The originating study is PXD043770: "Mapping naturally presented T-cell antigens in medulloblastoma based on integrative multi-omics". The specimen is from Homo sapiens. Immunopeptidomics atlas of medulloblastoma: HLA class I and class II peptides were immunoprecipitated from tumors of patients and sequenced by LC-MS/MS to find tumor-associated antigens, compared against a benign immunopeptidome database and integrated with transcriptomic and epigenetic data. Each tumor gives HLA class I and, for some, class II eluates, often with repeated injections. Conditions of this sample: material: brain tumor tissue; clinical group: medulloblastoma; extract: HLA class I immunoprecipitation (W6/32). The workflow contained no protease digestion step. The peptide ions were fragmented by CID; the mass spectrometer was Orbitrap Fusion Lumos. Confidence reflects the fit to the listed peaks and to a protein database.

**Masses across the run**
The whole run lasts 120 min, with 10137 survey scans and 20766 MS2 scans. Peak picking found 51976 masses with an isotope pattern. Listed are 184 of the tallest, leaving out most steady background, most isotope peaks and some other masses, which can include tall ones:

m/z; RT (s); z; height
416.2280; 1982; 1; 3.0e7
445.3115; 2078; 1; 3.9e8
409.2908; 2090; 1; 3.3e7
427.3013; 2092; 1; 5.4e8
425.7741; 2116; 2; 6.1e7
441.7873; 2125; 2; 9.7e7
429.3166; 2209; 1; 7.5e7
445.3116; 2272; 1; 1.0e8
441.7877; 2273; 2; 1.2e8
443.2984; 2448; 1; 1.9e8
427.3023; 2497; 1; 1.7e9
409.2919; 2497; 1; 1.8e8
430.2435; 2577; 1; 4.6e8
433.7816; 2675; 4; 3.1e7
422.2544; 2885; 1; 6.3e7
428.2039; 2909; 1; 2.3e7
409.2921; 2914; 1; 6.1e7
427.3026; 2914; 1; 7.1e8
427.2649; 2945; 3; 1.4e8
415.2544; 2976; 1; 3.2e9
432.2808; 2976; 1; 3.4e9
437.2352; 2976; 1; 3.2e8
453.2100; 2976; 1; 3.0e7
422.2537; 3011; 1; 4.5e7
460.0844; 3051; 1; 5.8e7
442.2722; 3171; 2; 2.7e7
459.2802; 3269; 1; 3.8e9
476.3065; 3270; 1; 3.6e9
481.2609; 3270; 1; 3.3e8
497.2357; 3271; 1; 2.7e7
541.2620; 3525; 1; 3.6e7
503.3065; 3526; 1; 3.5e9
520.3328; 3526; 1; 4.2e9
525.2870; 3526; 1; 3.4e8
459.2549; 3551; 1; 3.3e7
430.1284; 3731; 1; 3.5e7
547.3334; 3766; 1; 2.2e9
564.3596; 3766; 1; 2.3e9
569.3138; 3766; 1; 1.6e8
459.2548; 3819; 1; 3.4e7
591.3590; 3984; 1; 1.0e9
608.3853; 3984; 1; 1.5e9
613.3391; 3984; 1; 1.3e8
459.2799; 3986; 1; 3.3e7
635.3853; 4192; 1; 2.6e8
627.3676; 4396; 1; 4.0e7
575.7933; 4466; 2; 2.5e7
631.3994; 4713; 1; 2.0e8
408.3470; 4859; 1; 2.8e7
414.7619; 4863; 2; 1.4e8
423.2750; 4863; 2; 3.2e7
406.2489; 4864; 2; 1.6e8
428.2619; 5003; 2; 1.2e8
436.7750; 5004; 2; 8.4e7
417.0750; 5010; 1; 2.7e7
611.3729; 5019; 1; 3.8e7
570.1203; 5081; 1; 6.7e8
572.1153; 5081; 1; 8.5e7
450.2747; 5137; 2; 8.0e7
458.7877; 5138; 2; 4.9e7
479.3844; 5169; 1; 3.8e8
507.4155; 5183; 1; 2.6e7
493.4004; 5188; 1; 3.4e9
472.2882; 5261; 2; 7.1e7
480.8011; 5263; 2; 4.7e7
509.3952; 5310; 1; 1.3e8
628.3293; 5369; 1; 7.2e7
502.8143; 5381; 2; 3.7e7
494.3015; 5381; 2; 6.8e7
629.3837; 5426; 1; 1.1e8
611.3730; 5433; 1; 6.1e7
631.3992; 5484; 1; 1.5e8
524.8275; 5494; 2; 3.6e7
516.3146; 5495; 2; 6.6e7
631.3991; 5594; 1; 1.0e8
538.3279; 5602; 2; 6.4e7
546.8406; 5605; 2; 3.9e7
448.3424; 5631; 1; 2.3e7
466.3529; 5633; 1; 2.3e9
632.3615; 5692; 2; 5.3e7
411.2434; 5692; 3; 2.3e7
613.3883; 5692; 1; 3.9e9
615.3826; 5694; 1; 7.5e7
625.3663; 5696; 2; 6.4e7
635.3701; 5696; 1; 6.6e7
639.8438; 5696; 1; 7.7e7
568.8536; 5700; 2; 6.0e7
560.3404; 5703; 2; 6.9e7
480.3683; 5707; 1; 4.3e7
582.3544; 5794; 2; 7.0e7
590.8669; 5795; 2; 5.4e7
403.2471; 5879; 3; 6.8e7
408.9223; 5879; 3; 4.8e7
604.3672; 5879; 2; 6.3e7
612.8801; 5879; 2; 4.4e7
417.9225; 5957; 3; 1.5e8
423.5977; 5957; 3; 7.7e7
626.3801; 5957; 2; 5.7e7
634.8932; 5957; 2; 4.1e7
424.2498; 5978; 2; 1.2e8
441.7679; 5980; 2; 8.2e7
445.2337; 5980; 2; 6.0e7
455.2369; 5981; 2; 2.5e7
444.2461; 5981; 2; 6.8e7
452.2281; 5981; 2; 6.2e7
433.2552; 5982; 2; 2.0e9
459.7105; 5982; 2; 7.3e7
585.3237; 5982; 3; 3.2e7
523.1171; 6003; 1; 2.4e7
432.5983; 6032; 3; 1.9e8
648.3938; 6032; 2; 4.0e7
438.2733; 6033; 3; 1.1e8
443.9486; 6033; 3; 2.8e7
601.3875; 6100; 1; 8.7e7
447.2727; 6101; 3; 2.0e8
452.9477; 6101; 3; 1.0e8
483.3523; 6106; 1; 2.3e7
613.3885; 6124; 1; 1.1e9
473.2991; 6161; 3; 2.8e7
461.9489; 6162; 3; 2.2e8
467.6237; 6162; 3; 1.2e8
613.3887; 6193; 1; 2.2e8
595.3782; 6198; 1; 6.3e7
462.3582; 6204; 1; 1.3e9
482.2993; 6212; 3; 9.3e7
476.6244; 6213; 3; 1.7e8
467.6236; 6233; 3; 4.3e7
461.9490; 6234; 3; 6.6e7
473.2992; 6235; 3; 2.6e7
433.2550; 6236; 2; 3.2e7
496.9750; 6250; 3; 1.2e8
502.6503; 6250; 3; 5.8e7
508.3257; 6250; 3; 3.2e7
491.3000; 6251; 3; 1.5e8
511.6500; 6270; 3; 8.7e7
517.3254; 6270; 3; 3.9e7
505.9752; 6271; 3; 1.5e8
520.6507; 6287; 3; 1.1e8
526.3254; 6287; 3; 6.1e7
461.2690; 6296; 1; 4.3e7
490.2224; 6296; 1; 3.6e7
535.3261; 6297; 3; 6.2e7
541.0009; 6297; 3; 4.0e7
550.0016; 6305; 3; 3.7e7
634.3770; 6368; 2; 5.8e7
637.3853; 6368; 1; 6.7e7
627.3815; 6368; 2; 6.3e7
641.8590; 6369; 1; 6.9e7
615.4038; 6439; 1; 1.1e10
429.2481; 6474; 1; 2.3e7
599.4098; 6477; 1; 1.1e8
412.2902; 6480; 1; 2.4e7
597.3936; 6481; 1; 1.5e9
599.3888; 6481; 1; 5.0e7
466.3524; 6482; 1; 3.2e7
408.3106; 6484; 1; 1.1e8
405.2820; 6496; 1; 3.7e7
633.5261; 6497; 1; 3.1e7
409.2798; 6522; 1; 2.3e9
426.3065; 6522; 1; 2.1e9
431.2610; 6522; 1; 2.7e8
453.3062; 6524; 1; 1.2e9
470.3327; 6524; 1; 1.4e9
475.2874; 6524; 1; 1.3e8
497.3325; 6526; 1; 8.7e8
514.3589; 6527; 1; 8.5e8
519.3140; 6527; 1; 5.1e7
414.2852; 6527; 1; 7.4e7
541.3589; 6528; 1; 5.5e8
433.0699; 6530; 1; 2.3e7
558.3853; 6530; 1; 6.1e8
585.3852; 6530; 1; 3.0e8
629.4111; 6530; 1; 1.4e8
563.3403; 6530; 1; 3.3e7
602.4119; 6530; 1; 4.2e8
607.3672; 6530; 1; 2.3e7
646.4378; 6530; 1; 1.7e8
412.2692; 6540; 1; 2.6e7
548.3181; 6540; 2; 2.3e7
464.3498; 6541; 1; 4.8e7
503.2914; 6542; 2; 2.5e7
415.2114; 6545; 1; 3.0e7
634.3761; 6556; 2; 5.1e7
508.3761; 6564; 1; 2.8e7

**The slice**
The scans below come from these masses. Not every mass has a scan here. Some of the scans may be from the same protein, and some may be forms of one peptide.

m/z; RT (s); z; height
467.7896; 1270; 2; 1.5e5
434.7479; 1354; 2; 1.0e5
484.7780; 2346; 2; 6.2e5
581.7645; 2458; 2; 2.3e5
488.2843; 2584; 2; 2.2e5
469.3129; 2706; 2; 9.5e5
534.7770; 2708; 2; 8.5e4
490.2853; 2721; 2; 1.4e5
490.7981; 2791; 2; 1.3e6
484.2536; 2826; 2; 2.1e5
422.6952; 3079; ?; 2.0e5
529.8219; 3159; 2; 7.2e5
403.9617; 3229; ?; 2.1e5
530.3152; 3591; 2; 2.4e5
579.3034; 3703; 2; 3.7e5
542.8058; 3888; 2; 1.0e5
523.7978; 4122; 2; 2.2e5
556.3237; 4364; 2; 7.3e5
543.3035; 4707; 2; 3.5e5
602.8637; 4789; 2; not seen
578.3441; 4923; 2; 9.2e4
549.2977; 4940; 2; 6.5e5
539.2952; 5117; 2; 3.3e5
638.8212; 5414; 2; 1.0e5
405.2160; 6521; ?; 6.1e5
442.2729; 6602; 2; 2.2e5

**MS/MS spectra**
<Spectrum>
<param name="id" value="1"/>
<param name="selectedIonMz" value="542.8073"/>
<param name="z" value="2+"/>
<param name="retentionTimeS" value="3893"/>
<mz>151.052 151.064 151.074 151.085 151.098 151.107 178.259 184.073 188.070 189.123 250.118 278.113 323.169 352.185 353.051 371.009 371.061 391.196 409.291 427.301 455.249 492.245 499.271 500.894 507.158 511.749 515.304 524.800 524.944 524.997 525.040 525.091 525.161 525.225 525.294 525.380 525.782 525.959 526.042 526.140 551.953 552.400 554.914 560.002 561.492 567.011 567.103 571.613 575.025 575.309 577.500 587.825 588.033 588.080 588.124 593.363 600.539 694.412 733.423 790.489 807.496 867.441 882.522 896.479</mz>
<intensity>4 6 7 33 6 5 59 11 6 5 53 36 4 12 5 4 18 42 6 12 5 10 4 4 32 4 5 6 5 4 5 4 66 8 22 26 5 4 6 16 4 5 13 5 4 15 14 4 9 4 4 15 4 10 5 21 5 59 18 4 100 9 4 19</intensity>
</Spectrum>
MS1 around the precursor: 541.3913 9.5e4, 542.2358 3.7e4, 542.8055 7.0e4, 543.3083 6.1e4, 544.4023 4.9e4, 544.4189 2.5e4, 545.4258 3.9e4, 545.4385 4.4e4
ID: NYLTKIYGL
How sure: 0.99
Protein: Podocan (PODN, Q7Z5L7)
Peak assignments:
m/z 807.496: y7
m/z 694.412: y6
m/z 250.118: a2
m/z 391.196: b3
m/z 278.113: b2
m/z 593.363: y5
m/z 896.479: b7
m/z 733.423: b6
m/z 352.185: y3
m/z 492.245: b4
m/z 189.123: y2

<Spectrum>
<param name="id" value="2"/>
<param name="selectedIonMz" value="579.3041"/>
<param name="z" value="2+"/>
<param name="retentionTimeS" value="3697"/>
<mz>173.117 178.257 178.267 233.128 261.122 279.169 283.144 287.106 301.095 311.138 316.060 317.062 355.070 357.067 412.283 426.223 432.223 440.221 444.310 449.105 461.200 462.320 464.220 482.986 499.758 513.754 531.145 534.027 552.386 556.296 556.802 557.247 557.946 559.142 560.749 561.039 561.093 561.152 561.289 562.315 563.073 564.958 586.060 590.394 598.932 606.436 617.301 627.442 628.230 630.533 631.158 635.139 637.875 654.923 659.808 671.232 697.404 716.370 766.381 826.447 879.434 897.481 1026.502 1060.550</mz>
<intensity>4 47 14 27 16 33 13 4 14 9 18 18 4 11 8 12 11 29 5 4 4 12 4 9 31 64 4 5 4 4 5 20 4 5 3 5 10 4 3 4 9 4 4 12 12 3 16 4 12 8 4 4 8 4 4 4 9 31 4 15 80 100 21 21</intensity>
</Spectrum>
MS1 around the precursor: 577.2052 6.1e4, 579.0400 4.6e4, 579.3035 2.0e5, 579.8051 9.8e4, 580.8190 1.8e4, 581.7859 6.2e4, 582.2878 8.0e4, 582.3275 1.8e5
ID: PYAERVYFL
How sure: 0.99
Protein: CD226 antigen (CD226, Q15762)
Peak assignments:
m/z 897.481: y7
m/z 879.434: b7
m/z 513.754: b8 2+
m/z 279.169: y2
m/z 716.370: b6
m/z 440.221: b7 2+
m/z 233.128: a2
m/z 1026.502: b8
m/z 1060.550: y8
m/z 617.301: b5
m/z 261.122: b2
m/z 826.447: y6
m/z 283.144: int(YF-CO)
m/z 697.404: y5
m/z 311.138: int(YF)
m/z 461.200: b4

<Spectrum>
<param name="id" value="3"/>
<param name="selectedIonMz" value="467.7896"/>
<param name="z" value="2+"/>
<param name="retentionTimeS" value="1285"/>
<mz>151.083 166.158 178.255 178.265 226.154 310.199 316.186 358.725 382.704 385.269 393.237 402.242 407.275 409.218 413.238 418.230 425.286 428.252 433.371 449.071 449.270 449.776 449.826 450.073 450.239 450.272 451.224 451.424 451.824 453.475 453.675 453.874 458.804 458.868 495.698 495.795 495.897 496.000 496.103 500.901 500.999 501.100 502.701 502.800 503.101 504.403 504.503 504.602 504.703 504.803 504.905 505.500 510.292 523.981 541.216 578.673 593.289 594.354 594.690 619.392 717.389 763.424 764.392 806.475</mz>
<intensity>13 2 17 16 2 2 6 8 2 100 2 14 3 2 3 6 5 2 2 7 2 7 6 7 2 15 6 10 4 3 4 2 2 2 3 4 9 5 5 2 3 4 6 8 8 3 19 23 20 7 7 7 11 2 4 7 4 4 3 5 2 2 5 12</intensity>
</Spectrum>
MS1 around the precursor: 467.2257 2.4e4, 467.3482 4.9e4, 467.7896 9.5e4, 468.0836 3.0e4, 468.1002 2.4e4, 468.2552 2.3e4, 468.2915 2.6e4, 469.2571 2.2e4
ID: KPKAPPPSL
How sure: 0.90
Protein: Charged multivesicular body protein 5 (CHMP5, Q9NZZ3)
Peak assignments:
m/z 402.242: b8 2+
m/z 806.475: y8
m/z 510.292: y5
m/z 358.725: b7 2+
m/z 316.186: y3
m/z 619.392: b6
m/z 425.286: b4
m/z 413.238: y4
m/z 407.275: b4-H2O
m/z 310.199: b6 2+
m/z 226.154: b2
m/z 393.237: b8-H2O 2+

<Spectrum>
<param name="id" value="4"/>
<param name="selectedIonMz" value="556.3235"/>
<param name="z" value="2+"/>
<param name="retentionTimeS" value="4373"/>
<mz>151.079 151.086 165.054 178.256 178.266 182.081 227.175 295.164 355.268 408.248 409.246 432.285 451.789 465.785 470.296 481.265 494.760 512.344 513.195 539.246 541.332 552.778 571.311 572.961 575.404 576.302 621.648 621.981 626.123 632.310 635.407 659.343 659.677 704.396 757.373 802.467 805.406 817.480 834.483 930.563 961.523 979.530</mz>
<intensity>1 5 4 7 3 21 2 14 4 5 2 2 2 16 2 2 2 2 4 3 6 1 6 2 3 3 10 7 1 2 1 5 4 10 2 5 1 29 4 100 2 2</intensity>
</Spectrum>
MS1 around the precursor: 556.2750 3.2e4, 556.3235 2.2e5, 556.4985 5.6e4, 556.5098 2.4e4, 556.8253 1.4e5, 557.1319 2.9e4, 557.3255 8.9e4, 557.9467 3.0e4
ID: KLLDAYLLY
How sure: 0.99
Protein: Dolichyl-diphosphooligosaccharide--protein glycosyltransferase subunit DAD1 (DAD1, P61803)
Peak assignments:
m/z 930.563: b8
m/z 817.480: b7
m/z 182.081: y1
m/z 465.785: b8 2+
m/z 295.164: y2
m/z 704.396: b6
m/z 541.332: b5
m/z 571.311: y4
m/z 408.248: y3
m/z 355.268: b3
m/z 470.296: b4
m/z 409.246: b7 2+
m/z 757.373: y6
m/z 227.175: int(LL)

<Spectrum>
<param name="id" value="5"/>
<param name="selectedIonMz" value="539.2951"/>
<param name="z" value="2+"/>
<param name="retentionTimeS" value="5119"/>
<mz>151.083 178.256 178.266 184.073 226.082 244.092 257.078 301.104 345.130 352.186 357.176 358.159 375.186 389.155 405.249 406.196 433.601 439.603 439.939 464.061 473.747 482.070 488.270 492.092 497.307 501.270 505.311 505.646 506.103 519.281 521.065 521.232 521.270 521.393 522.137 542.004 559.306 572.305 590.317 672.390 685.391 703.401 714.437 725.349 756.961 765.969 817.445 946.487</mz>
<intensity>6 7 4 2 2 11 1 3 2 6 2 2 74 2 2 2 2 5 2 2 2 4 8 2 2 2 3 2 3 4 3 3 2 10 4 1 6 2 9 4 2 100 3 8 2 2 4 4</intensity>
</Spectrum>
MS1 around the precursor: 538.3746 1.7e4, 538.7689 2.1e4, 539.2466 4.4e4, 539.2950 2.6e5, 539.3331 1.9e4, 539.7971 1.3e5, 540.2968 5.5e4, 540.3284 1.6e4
ID: EYILALNEL
How sure: 0.99
Protein: C-Maf-inducing protein (CMIP, Q8IY22)
Peak assignments:
m/z 703.401: b6
m/z 375.186: y3
m/z 244.092: int(NE)
m/z 590.317: b5
m/z 488.270: y4
m/z 559.306: y5
m/z 946.487: b8
m/z 519.281: b4
m/z 672.390: y6
m/z 817.445: b7
m/z 358.159: y3-NH3
m/z 685.391: b6-H2O
m/z 226.082: int(NE-H2O)
m/z 357.176: y3-H2O
m/z 572.305: b5-H2O
m/z 406.196: b3
m/z 501.270: b4-H2O

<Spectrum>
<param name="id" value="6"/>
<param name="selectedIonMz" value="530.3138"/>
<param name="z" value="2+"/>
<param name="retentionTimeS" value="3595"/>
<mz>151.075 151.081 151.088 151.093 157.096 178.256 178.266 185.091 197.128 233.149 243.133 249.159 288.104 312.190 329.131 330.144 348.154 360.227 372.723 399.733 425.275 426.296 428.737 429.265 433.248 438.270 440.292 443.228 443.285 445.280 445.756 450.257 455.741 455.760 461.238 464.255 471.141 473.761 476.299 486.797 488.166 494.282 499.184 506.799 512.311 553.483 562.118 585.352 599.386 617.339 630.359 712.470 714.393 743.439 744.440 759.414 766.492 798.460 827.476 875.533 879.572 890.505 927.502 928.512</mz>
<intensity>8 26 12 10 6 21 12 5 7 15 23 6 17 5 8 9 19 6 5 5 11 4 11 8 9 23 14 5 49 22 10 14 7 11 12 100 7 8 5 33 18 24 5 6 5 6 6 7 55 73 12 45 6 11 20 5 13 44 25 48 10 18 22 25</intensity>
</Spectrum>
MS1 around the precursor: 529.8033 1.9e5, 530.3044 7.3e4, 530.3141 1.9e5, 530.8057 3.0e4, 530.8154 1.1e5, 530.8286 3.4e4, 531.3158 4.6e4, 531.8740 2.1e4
ID: SPYLRPLTL
How sure: 0.99
Protein: Uridine diphosphate glucose pyrophosphatase NUDT14 (NUDT14, O95848)
Peak assignments:
m/z 617.339: b5
m/z 599.386: y5
m/z 443.285: y4
m/z 875.533: y7
m/z 712.470: y6
m/z 486.797: y8 2+
m/z 827.476: b7
m/z 438.270: y7 2+
m/z 348.154: b3
m/z 233.149: y2
m/z 461.238: b4
m/z 455.760: b8-H2O 2+
m/z 425.275: y4-H2O
m/z 330.144: b3-H2O
m/z 429.265: y7-H2O 2+
m/z 157.096: a2
m/z 714.393: b6
m/z 443.228: b4-H2O
m/z 185.091: b2
m/z 312.190: int(PLT)
Looks chimeric with: APFLRNVEL, charge 2, m/z 529.80; its peaks: b5 585.352, y5 630.359, y6 743.439, b7 798.460, y7 890.505, b8 927.502

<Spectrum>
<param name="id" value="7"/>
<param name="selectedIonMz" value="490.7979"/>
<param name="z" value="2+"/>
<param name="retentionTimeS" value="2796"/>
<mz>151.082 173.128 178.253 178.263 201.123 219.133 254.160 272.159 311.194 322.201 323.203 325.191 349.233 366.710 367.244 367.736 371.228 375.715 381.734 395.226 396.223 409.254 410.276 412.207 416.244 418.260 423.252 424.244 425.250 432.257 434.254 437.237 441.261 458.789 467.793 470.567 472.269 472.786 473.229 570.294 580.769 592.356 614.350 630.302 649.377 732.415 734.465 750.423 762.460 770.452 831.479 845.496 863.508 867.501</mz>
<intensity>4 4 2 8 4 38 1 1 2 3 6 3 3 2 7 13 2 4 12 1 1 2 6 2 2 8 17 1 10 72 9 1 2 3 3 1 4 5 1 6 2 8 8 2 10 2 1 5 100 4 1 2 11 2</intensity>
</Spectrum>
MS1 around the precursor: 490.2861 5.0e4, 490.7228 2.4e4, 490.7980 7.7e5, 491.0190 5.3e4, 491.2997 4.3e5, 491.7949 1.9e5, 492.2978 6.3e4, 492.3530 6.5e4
ID: LPRPQGITV
How sure: 0.99
Protein: Proline and serine-rich protein 2 (PROSER2, Q86WR7)
Peak assignments:
m/z 762.460: b7
m/z 432.257: b8 2+
m/z 219.133: y2
m/z 423.252: b8-H2O 2+
m/z 381.734: b7 2+
m/z 863.508: b8
m/z 425.250: y8-H2O 2+
m/z 649.377: b6
m/z 434.254: y8 2+
m/z 592.356: b5
m/z 614.350: y6
m/z 367.244: b3
m/z 201.123: y2-H2O
m/z 770.452: y7
m/z 349.233: b3-H2O
m/z 325.191: b6 2+
m/z 867.501: y8
m/z 845.496: b8-H2O
m/z 371.228: y4-H2O
m/z 396.223: int(PQGI)
m/z 254.160: int(PR)
m/z 272.159: int(GIT)
m/z 734.465: a7

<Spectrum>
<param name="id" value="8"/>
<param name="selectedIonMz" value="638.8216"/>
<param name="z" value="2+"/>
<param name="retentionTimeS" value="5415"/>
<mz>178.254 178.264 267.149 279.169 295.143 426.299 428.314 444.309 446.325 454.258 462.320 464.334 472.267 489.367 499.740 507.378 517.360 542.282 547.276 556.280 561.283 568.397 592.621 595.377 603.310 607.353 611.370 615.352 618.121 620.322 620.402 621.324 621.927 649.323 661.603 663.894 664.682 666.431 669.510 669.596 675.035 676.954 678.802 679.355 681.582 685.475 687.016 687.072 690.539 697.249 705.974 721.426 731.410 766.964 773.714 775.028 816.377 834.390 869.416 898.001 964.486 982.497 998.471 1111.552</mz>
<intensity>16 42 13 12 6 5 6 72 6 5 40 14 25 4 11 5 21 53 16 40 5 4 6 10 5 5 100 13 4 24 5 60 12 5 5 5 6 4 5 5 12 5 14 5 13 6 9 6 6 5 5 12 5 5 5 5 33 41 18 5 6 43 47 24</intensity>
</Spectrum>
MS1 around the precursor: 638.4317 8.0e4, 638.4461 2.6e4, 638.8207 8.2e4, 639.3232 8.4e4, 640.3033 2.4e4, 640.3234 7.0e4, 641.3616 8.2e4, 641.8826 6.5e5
ID: FFIDRDGFLF
How sure: 0.50
Next best: FFLDRDGFLF [0.50]
Leucine and isoleucine cannot be told apart here.
Protein: BTB/POZ domain-containing protein KCTD12 (KCTD12, Q96CX2) (or a close relative)
Peak assignments (top candidate):
m/z 998.471: b8
m/z 982.497: y8
m/z 556.280: b9 2+
m/z 1111.552: b9
m/z 869.416: y7
m/z 547.276: b9-H2O 2+
m/z 267.149: a2
m/z 279.169: y2
m/z 499.740: b8 2+
m/z 295.143: b2
m/z 964.486: y8-H2O
m/z 679.355: b5

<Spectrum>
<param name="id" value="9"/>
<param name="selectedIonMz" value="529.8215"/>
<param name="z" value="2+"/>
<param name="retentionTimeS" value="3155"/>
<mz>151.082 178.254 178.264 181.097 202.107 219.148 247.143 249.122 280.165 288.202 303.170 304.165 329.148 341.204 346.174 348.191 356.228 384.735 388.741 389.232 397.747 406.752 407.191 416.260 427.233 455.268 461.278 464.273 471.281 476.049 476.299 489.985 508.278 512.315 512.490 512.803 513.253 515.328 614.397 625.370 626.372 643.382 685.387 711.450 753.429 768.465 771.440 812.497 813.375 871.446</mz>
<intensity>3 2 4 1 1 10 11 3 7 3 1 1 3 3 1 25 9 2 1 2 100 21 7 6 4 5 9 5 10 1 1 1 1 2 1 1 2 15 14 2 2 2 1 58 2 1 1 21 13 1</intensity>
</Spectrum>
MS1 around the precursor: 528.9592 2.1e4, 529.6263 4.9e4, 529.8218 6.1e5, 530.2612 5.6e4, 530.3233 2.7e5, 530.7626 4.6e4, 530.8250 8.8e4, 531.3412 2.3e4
ID: VFTPVVQRI
How sure: 0.99
Protein: C-Maf-inducing protein (CMIP, Q8IY22)
Peak assignments:
m/z 397.747: y7-H2O 2+
m/z 711.450: y6
m/z 348.191: b3
m/z 812.497: y7
m/z 406.752: y7 2+
m/z 515.328: y4
m/z 614.397: y5
m/z 247.143: b2
m/z 219.148: a2
m/z 471.281: y8-H2O 2+
m/z 356.228: y6 2+
m/z 416.260: y3
m/z 455.268: b8-H2O 2+
m/z 464.273: b8 2+
m/z 427.233: b4-H2O
m/z 249.122: int(FT)
m/z 288.202: y2
m/z 643.382: b6
m/z 625.370: b6-H2O
m/z 753.429: b7-H2O
m/z 771.440: b7
m/z 346.174: int(FTP)

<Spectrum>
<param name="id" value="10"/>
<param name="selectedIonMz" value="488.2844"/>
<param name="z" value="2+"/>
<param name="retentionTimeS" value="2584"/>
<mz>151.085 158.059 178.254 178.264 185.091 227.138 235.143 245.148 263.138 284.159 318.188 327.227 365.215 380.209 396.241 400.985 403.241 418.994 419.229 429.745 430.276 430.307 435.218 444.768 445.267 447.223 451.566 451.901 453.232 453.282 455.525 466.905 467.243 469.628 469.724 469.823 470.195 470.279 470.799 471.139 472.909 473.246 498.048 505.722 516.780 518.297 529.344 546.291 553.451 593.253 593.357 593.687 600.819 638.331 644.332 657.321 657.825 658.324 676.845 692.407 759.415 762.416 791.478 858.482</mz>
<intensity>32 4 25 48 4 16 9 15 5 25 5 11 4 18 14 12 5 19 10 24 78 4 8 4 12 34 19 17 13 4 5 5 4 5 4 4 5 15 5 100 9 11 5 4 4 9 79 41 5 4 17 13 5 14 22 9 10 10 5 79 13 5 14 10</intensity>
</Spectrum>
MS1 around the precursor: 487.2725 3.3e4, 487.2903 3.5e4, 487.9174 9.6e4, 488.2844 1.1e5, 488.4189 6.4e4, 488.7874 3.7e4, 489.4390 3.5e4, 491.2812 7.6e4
ID: SPVYVGRVV
How sure: 0.99
Protein: Protein-glutamine gamma-glutamyltransferase 2 (TGM2, P21980)
Peak assignments:
m/z 692.407: y6
m/z 529.344: y5
m/z 430.276: y4
m/z 546.291: b5
m/z 447.223: b4
m/z 284.159: b3
m/z 429.745: b8 2+
m/z 380.209: b7 2+
m/z 396.241: y7 2+
m/z 791.478: y7
m/z 759.415: b7
m/z 419.229: a4
m/z 858.482: b8
m/z 235.143: int(VY-CO)
m/z 518.297: a5
m/z 263.138: int(VY)
m/z 444.768: y8 2+
m/z 185.091: b2

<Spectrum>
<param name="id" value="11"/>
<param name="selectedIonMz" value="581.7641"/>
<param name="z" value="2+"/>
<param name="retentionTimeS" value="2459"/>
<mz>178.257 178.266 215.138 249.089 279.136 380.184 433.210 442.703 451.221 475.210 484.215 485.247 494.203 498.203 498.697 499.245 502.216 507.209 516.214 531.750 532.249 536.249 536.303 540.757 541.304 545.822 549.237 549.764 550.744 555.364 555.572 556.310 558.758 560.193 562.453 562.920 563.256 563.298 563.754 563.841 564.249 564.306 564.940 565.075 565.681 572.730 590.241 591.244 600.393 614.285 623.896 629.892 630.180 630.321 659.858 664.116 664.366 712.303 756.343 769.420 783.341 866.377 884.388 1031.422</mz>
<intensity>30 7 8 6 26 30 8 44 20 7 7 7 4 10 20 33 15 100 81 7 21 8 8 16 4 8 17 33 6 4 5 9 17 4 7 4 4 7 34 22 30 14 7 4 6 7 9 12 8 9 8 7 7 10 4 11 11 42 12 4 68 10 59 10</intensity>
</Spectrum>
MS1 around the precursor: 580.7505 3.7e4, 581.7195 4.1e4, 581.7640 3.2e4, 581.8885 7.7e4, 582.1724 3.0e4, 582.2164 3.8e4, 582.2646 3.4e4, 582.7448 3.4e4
ID: YRNDYATM(+15.99)L
How sure: 0.99
Protein: Collagen alpha-2(VI) chain (COL6A2, P12110)
Peak assignments:
m/z 507.209: b8-H2O 2+
m/z 516.214: b8 2+
m/z 783.341: b6
m/z 884.388: b7
m/z 712.303: b5
m/z 549.764: parent-CH4SO 2+
m/z 380.184: y3
m/z 279.136: y2
m/z 451.221: y4
m/z 549.237: b4
m/z 866.377: b7-H2O
m/z 1031.422: b8
m/z 614.285: y5
m/z 433.210: y4-H2O
m/z 215.138: y2-CH4SO
m/z 249.089: int(TM(+15.99))

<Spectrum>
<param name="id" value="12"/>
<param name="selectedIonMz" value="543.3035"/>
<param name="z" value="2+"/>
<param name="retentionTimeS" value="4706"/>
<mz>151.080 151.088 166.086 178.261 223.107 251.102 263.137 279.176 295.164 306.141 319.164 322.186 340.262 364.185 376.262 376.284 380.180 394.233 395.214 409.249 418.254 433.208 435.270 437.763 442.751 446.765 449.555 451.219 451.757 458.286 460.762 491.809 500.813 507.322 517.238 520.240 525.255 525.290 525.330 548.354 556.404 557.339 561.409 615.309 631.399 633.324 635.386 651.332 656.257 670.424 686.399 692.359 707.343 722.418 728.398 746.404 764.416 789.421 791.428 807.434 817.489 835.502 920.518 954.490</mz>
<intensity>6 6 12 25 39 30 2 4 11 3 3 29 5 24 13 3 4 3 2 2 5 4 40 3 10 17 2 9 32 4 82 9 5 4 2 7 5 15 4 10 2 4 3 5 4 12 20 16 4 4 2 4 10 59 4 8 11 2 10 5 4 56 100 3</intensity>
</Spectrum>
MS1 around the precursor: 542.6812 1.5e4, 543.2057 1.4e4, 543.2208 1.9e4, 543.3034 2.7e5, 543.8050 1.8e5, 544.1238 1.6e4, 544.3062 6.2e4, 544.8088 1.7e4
ID: SYLSSILRF
How sure: 0.99
Protein: Phosphofurin acidic cluster sorting protein 1 (PACS1, Q6VY07)
Peak assignments:
m/z 920.518: b8
m/z 460.762: b8 2+
m/z 722.418: y6
m/z 835.502: y7
m/z 435.270: y3
m/z 223.107: a2
m/z 451.757: b8-H2O 2+
m/z 251.102: b2
m/z 322.186: y2
m/z 364.185: b3
m/z 635.386: y5
m/z 651.332: b6
m/z 166.086: y1
m/z 633.324: b6-H2O
m/z 764.416: b7
m/z 548.354: y4
m/z 451.219: b4
m/z 746.404: b7-H2O
m/z 520.240: b5-H2O
m/z 418.254: y7 2+
m/z 817.489: y7-H2O
m/z 433.208: b4-H2O
m/z 409.249: y7-H2O 2+

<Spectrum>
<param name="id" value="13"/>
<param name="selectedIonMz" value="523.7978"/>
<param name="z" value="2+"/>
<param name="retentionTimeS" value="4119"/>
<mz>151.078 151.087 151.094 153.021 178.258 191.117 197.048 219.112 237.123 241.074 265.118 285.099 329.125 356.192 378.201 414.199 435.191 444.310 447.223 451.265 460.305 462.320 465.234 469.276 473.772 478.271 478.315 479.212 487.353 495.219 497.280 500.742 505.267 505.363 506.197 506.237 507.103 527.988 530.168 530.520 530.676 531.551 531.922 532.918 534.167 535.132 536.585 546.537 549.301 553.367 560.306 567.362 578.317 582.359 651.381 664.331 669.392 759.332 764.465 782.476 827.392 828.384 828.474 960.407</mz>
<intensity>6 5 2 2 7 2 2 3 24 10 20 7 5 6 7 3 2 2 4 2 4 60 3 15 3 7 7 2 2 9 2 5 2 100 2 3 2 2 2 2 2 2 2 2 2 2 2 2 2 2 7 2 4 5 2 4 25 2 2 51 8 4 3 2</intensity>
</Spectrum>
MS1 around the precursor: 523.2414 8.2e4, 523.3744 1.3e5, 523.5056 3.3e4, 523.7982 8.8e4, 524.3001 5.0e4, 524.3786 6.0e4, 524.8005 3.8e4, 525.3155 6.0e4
ID: YTLSLPAVSP-(-0.98)
How sure: 0.90
Protein: Melanoma-associated antigen C3 (MAGEC3, Q8TD91)
Peak assignments:
m/z 782.476: y8
m/z 669.392: y7
m/z 237.123: a2
m/z 265.118: b2
m/z 469.276: y5
m/z 378.201: b3
m/z 560.306: b5-H2O
m/z 582.359: y6
m/z 578.317: b5
m/z 447.223: b4-H2O
m/z 465.234: b4
m/z 764.465: y8-H2O
m/z 451.265: y5-H2O
m/z 651.381: y7-H2O

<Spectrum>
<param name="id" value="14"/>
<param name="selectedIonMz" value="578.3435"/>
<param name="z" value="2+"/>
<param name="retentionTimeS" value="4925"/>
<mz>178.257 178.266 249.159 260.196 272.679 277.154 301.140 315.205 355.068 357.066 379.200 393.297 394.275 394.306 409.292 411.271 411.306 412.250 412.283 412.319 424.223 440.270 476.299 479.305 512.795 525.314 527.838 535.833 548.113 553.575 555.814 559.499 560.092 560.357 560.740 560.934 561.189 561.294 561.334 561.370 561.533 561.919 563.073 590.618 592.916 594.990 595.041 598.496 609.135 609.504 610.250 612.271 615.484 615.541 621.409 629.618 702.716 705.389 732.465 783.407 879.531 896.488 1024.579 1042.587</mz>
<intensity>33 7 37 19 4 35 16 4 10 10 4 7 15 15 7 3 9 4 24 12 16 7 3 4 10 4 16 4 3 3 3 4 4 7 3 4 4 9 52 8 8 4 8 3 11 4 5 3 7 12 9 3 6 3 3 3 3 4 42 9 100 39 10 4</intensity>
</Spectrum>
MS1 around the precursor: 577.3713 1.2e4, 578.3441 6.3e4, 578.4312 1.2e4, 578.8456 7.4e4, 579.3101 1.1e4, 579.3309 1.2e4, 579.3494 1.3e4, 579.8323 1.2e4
ID: IYFPYVLKI
How sure: 0.99
Protein: Very-long-chain (3R)-3-hydroxyacyl-CoA dehydratase 4 (HACD4, Q5VWC8)
Peak assignments:
m/z 879.531: y7
m/z 732.465: y6
m/z 896.488: b7
m/z 249.159: a2
m/z 277.154: b2
m/z 260.196: y2
m/z 424.223: b3
m/z 512.795: b8 2+
m/z 1024.579: b8
m/z 783.407: b6
m/z 440.270: y7 2+
m/z 1042.587: y8

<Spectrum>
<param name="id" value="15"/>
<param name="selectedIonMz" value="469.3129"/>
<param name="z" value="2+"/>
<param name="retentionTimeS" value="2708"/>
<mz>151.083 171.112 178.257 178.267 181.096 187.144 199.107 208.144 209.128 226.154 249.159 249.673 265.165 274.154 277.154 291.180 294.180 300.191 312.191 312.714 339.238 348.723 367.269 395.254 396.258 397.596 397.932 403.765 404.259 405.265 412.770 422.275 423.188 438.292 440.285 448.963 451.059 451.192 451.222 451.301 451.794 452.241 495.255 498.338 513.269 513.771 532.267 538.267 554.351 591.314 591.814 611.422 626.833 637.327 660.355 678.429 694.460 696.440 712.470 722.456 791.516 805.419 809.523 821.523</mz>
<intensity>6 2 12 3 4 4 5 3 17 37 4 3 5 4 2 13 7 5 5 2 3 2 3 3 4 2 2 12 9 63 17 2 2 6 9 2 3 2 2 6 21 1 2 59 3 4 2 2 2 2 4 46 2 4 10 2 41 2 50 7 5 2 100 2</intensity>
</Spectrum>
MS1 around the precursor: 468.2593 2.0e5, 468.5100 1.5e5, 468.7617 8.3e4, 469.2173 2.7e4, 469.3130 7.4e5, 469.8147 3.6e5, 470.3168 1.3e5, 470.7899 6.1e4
ID: KPTLPLRL
How sure: 0.99
Protein: C-Maf-inducing protein (CMIP, Q8IY22)
Peak assignments:
m/z 809.523: y7
m/z 405.265: y7 2+
m/z 498.338: y4
m/z 712.470: y6
m/z 611.422: y5
m/z 694.460: y6-H2O
m/z 226.154: b2
m/z 209.128: b2-NH3
m/z 403.765: b7 2+
m/z 440.285: b4
m/z 294.180: int(PTL-H2O)
m/z 791.516: y7-H2O
m/z 199.107: int(PT)
m/z 312.191: int(PTL)
m/z 396.258: y7-H2O 2+
m/z 181.096: int(PT-H2O)
m/z 395.254: b7-NH3 2+
m/z 249.673: y4 2+
m/z 208.144: b2-H2O
m/z 422.275: b4-H2O
m/z 171.112: int(PT-CO)
m/z 678.429: int(PTLPLR)

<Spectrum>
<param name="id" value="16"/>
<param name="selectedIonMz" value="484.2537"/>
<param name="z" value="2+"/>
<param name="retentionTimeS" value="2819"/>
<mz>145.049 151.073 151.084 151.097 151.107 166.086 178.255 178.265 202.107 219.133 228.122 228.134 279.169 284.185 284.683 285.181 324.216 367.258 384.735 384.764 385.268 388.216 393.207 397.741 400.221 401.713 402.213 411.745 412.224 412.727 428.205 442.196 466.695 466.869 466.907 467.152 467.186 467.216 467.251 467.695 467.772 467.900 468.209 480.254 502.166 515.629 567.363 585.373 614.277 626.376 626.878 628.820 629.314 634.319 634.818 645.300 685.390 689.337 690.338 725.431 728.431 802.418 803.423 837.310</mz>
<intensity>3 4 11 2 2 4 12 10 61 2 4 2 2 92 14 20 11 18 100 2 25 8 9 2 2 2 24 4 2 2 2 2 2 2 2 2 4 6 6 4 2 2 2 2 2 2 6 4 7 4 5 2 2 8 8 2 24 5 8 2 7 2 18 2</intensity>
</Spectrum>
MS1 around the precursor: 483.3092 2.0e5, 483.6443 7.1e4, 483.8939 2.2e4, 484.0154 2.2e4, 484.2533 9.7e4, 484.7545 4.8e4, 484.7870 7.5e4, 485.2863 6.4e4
ID: PPKDHGGIF
How sure: 0.90
Protein: Regulation of nuclear pre-mRNA domain-containing protein 2 (RPRD2, Q5VT52)
Peak assignments:
m/z 689.337: b7
m/z 166.086: y1
m/z 279.169: y2
m/z 645.300: y6
m/z 401.713: b8 2+
m/z 802.418: b8

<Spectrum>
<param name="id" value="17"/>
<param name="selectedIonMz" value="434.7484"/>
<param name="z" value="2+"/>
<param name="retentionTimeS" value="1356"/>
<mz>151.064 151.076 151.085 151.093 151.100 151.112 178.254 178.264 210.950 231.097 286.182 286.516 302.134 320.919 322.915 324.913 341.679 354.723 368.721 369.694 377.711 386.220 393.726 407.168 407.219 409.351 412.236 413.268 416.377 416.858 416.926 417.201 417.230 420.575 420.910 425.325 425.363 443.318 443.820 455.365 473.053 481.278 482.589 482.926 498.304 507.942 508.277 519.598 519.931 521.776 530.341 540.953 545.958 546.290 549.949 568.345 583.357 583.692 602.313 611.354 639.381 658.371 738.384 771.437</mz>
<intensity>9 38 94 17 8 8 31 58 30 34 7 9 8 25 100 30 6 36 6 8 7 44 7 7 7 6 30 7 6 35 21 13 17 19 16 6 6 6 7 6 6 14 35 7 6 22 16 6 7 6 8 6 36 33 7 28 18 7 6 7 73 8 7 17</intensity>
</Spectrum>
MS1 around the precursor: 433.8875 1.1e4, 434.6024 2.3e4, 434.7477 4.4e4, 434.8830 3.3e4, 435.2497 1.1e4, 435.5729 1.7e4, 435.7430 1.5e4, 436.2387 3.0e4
ID: PPKSAGEAL-(-0.98)
How sure: 0.45
Protein: Myocardin-related transcription factor A (MRTFA, Q969V6), if the peptide is right
Peak assignments:
m/z 386.220: y8 2+
m/z 546.290: y6
m/z 771.437: y8
m/z 481.278: b5
m/z 369.694: b8 2+
m/z 738.384: b8
m/z 377.711: y8-NH3 2+

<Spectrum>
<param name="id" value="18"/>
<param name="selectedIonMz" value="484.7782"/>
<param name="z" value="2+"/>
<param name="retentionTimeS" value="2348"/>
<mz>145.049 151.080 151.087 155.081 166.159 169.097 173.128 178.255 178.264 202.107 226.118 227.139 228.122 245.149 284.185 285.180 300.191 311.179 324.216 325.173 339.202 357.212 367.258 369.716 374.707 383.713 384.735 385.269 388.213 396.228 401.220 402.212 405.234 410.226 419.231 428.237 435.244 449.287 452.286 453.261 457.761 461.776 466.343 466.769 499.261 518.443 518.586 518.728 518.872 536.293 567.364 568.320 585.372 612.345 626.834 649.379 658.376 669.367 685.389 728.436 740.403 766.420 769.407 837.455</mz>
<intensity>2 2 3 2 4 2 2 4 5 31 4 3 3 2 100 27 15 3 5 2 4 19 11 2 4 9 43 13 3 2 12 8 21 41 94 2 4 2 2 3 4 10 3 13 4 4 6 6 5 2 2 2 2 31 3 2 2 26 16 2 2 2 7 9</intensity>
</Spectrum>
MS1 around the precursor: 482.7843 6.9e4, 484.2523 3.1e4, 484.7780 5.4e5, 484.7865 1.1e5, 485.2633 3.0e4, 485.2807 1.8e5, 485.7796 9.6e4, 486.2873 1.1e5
ID: GPRSTLGPAL
How sure: 0.99
Protein: SEC14-like protein 5 (SEC14L5, O43304)
Peak assignments:
m/z 419.231: b9 2+
m/z 410.226: b9-H2O 2+
m/z 612.345: b6
m/z 669.367: b7
m/z 357.212: y4
m/z 300.191: y3
m/z 383.713: b8 2+
m/z 837.455: b9
m/z 339.202: y4-H2O
m/z 226.118: int(GPA)
m/z 499.261: b5
m/z 374.707: b8-H2O 2+
m/z 311.179: b3
m/z 766.420: b8
m/z 658.376: y7
m/z 155.081: b2

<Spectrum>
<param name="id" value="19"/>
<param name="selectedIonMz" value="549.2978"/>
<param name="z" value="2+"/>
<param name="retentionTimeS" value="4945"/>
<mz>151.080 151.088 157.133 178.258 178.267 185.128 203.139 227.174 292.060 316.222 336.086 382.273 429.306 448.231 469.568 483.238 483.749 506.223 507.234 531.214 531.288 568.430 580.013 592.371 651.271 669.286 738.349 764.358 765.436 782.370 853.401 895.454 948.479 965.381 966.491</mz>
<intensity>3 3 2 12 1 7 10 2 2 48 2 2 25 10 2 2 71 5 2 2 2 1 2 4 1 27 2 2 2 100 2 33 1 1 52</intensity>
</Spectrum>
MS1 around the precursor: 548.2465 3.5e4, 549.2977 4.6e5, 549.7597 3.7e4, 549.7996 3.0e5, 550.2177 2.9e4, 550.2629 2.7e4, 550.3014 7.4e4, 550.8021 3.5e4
ID: FTQEYILAL
How sure: 0.99
Protein: C-Maf-inducing protein (CMIP, Q8IY22)
Peak assignments:
m/z 782.370: b6
m/z 966.491: b8
m/z 316.222: y3
m/z 895.454: b7
m/z 669.286: b5
m/z 429.306: y4
m/z 203.139: y2
m/z 185.128: y2-H2O
m/z 506.223: b4
m/z 592.371: y5
m/z 764.358: b6-H2O
m/z 227.174: int(IL)
m/z 651.271: b5-H2O
m/z 948.479: b8-H2O

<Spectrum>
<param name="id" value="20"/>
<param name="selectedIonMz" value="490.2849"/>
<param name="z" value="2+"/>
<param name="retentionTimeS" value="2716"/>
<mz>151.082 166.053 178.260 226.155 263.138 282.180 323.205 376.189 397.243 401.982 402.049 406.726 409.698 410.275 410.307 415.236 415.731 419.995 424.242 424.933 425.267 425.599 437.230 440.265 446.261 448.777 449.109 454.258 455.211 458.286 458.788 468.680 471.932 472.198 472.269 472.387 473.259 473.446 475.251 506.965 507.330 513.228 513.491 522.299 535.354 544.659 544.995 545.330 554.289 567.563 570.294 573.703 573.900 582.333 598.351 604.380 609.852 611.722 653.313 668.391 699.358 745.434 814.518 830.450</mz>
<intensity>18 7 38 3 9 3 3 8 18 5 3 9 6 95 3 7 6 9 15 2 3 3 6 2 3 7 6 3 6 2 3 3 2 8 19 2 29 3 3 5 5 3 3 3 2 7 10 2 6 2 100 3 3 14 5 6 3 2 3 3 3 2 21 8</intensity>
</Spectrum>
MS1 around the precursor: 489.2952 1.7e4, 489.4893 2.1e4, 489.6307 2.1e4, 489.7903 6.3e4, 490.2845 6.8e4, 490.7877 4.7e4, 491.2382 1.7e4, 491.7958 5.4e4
ID: KPALPPPLM(+15.99)
How sure: 0.95
Protein: Heparanase (HPSE, Q9Y251)
Peak assignments:
m/z 570.294: y5
m/z 410.275: b4
m/z 814.518: b8
m/z 376.189: y3
m/z 166.053: y1
m/z 604.380: b6
m/z 507.330: b5
m/z 226.155: b2
m/z 282.180: int(PAL)
m/z 458.788: parent-CH4SO 2+ isotope
m/z 458.286: parent-CH4SO 2+

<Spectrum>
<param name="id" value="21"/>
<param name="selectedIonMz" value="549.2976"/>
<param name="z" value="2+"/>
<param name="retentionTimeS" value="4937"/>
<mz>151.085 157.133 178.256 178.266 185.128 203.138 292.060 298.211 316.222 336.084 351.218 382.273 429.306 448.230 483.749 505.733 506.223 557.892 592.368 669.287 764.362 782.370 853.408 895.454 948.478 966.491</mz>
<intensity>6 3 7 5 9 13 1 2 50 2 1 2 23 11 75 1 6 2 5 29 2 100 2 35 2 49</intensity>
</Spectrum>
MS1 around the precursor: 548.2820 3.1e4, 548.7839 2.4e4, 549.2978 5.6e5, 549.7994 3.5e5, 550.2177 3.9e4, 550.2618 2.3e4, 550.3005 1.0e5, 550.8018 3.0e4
Same precursor as scan 19 and at about the same time. The peaks in common include that scan's b5, b6, b7, b8, y2, y3, y4 and y5.
ID: FTQEYILAL
How sure: 0.99
Protein: C-Maf-inducing protein (CMIP, Q8IY22)
Peak assignments:
m/z 782.370: b6
m/z 316.222: y3
m/z 966.491: b8
m/z 895.454: b7
m/z 669.287: b5
m/z 429.306: y4
m/z 203.138: y2
m/z 185.128: y2-H2O
m/z 506.223: b4
m/z 592.368: y5
m/z 948.478: b8-H2O
m/z 298.211: y3-H2O
m/z 764.362: b6-H2O

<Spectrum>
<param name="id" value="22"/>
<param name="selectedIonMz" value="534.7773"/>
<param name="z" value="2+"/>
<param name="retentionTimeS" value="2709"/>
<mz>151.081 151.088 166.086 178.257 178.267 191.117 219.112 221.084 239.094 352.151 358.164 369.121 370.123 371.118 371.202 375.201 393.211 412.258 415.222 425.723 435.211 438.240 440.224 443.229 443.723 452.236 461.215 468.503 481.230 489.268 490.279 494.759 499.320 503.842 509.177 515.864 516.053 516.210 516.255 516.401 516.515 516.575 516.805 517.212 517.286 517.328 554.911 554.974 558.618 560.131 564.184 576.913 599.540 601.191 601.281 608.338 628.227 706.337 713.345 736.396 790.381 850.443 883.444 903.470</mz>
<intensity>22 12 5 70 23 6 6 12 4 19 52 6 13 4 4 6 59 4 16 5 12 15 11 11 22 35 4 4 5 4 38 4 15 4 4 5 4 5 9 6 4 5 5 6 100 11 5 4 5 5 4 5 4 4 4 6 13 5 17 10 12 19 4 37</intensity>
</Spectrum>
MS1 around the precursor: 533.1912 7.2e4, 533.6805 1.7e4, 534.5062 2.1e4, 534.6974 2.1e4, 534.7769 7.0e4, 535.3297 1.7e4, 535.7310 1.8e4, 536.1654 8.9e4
ID: AFNQKSNLF
How sure: 0.99
Protein: Zinc finger protein 589 (ZNF589, Q86UQ0)
Peak assignments:
m/z 393.211: y3
m/z 903.470: b8
m/z 452.236: b8 2+
m/z 443.723: b8-NH3 2+
m/z 850.443: y7
m/z 790.381: b7
m/z 443.229: b8-H2O 2+
m/z 736.396: y6
m/z 608.338: y5
m/z 191.117: a2
m/z 219.112: b2
m/z 375.201: y3-H2O
m/z 166.086: y1
m/z 425.723: y7 2+
m/z 461.215: b4
m/z 371.202: int(NQK)

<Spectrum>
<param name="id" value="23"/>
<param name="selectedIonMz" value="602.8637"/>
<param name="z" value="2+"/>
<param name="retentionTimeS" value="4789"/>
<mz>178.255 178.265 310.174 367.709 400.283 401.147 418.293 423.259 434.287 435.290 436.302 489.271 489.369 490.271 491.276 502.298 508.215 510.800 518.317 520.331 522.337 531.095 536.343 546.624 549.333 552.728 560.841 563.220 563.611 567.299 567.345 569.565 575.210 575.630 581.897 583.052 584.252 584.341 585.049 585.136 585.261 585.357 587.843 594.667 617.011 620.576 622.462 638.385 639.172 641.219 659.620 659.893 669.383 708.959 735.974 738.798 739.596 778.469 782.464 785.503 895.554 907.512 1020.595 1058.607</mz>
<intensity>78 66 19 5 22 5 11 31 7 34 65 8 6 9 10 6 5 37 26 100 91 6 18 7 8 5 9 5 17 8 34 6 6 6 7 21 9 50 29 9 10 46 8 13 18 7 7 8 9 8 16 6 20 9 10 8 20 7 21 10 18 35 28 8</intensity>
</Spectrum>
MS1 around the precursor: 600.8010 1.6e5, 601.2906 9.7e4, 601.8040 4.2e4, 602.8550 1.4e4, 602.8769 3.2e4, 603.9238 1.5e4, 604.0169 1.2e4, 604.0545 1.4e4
ID: ALIEELLLYK
How sure: 0.99
Protein: Regulation of nuclear pre-mRNA domain-containing protein 2 (RPRD2, Q5VT52)
Peak assignments:
m/z 510.800: y8 2+
m/z 907.512: y7
m/z 567.345: y9 2+
m/z 423.259: y3
m/z 1020.595: y8
m/z 782.464: b7
m/z 669.383: b6
m/z 310.174: y2
m/z 895.554: b8
m/z 536.343: y4
m/z 1058.607: b9
m/z 778.469: y6

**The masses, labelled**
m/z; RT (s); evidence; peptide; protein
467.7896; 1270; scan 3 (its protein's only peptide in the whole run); KPKAPPPSL; CHMP5 (rests on one peptide)
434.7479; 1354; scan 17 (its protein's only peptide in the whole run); PPKSAGEAL-(-0.98) (only a guess); MRTFA, if the peptide is right (rests on one peptide)
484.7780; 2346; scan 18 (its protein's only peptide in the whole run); GPRSTLGPAL; SEC14L5 (rests on one peptide)
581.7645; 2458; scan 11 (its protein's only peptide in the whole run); YRNDYATM(+15.99)L; COL6A2 (rests on one peptide)
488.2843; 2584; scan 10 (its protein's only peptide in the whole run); SPVYVGRVV; TGM2 (rests on one peptide)
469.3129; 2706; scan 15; KPTLPLRL; CMIP
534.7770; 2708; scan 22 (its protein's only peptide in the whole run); AFNQKSNLF; ZNF589 (rests on one peptide)
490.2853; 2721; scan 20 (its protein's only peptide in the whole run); KPALPPPLM(+15.99); HPSE (rests on one peptide)
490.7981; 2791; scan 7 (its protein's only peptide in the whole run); LPRPQGITV; PROSER2 (rests on one peptide)
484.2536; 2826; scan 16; PPKDHGGIF; RPRD2
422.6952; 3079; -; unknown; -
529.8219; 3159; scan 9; VFTPVVQRI; CMIP
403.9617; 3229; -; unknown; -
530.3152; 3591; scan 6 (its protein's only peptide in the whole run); SPYLRPLTL; NUDT14 (rests on one peptide)
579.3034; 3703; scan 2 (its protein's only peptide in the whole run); PYAERVYFL; CD226 (rests on one peptide)
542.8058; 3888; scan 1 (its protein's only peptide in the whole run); NYLTKIYGL; PODN (rests on one peptide)
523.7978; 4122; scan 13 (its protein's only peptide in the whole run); YTLSLPAVSP-(-0.98); MAGEC3 (rests on one peptide)
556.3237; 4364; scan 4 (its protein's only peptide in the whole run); KLLDAYLLY; DAD1 (rests on one peptide)
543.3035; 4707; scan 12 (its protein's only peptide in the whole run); SYLSSILRF; PACS1 (rests on one peptide)
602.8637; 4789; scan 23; ALIEELLLYK; RPRD2
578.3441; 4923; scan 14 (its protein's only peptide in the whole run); IYFPYVLKI; HACD4 (rests on one peptide)
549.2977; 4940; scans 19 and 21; FTQEYILAL; CMIP
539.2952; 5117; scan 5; EYILALNEL; CMIP
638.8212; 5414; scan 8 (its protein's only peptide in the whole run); FFIDRDGFLF (I or L uncertain); KCTD12 (or a close relative) (rests on one peptide)
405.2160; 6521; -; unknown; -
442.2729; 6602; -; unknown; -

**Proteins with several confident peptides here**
- Scans 5, 9, 15, 19 and 21: 4 peptides of C-Maf-inducing protein (CMIP, Q8IY22). These scans cover residues 262-270, 286-297 and 366-373 of its 773 residues.
- Scans 16 and 23: 2 peptides of Regulation of nuclear pre-mRNA domain-containing protein 2 (RPRD2, Q5VT52). These scans cover residues 192-201 and 1219-1227 of its 1461 residues.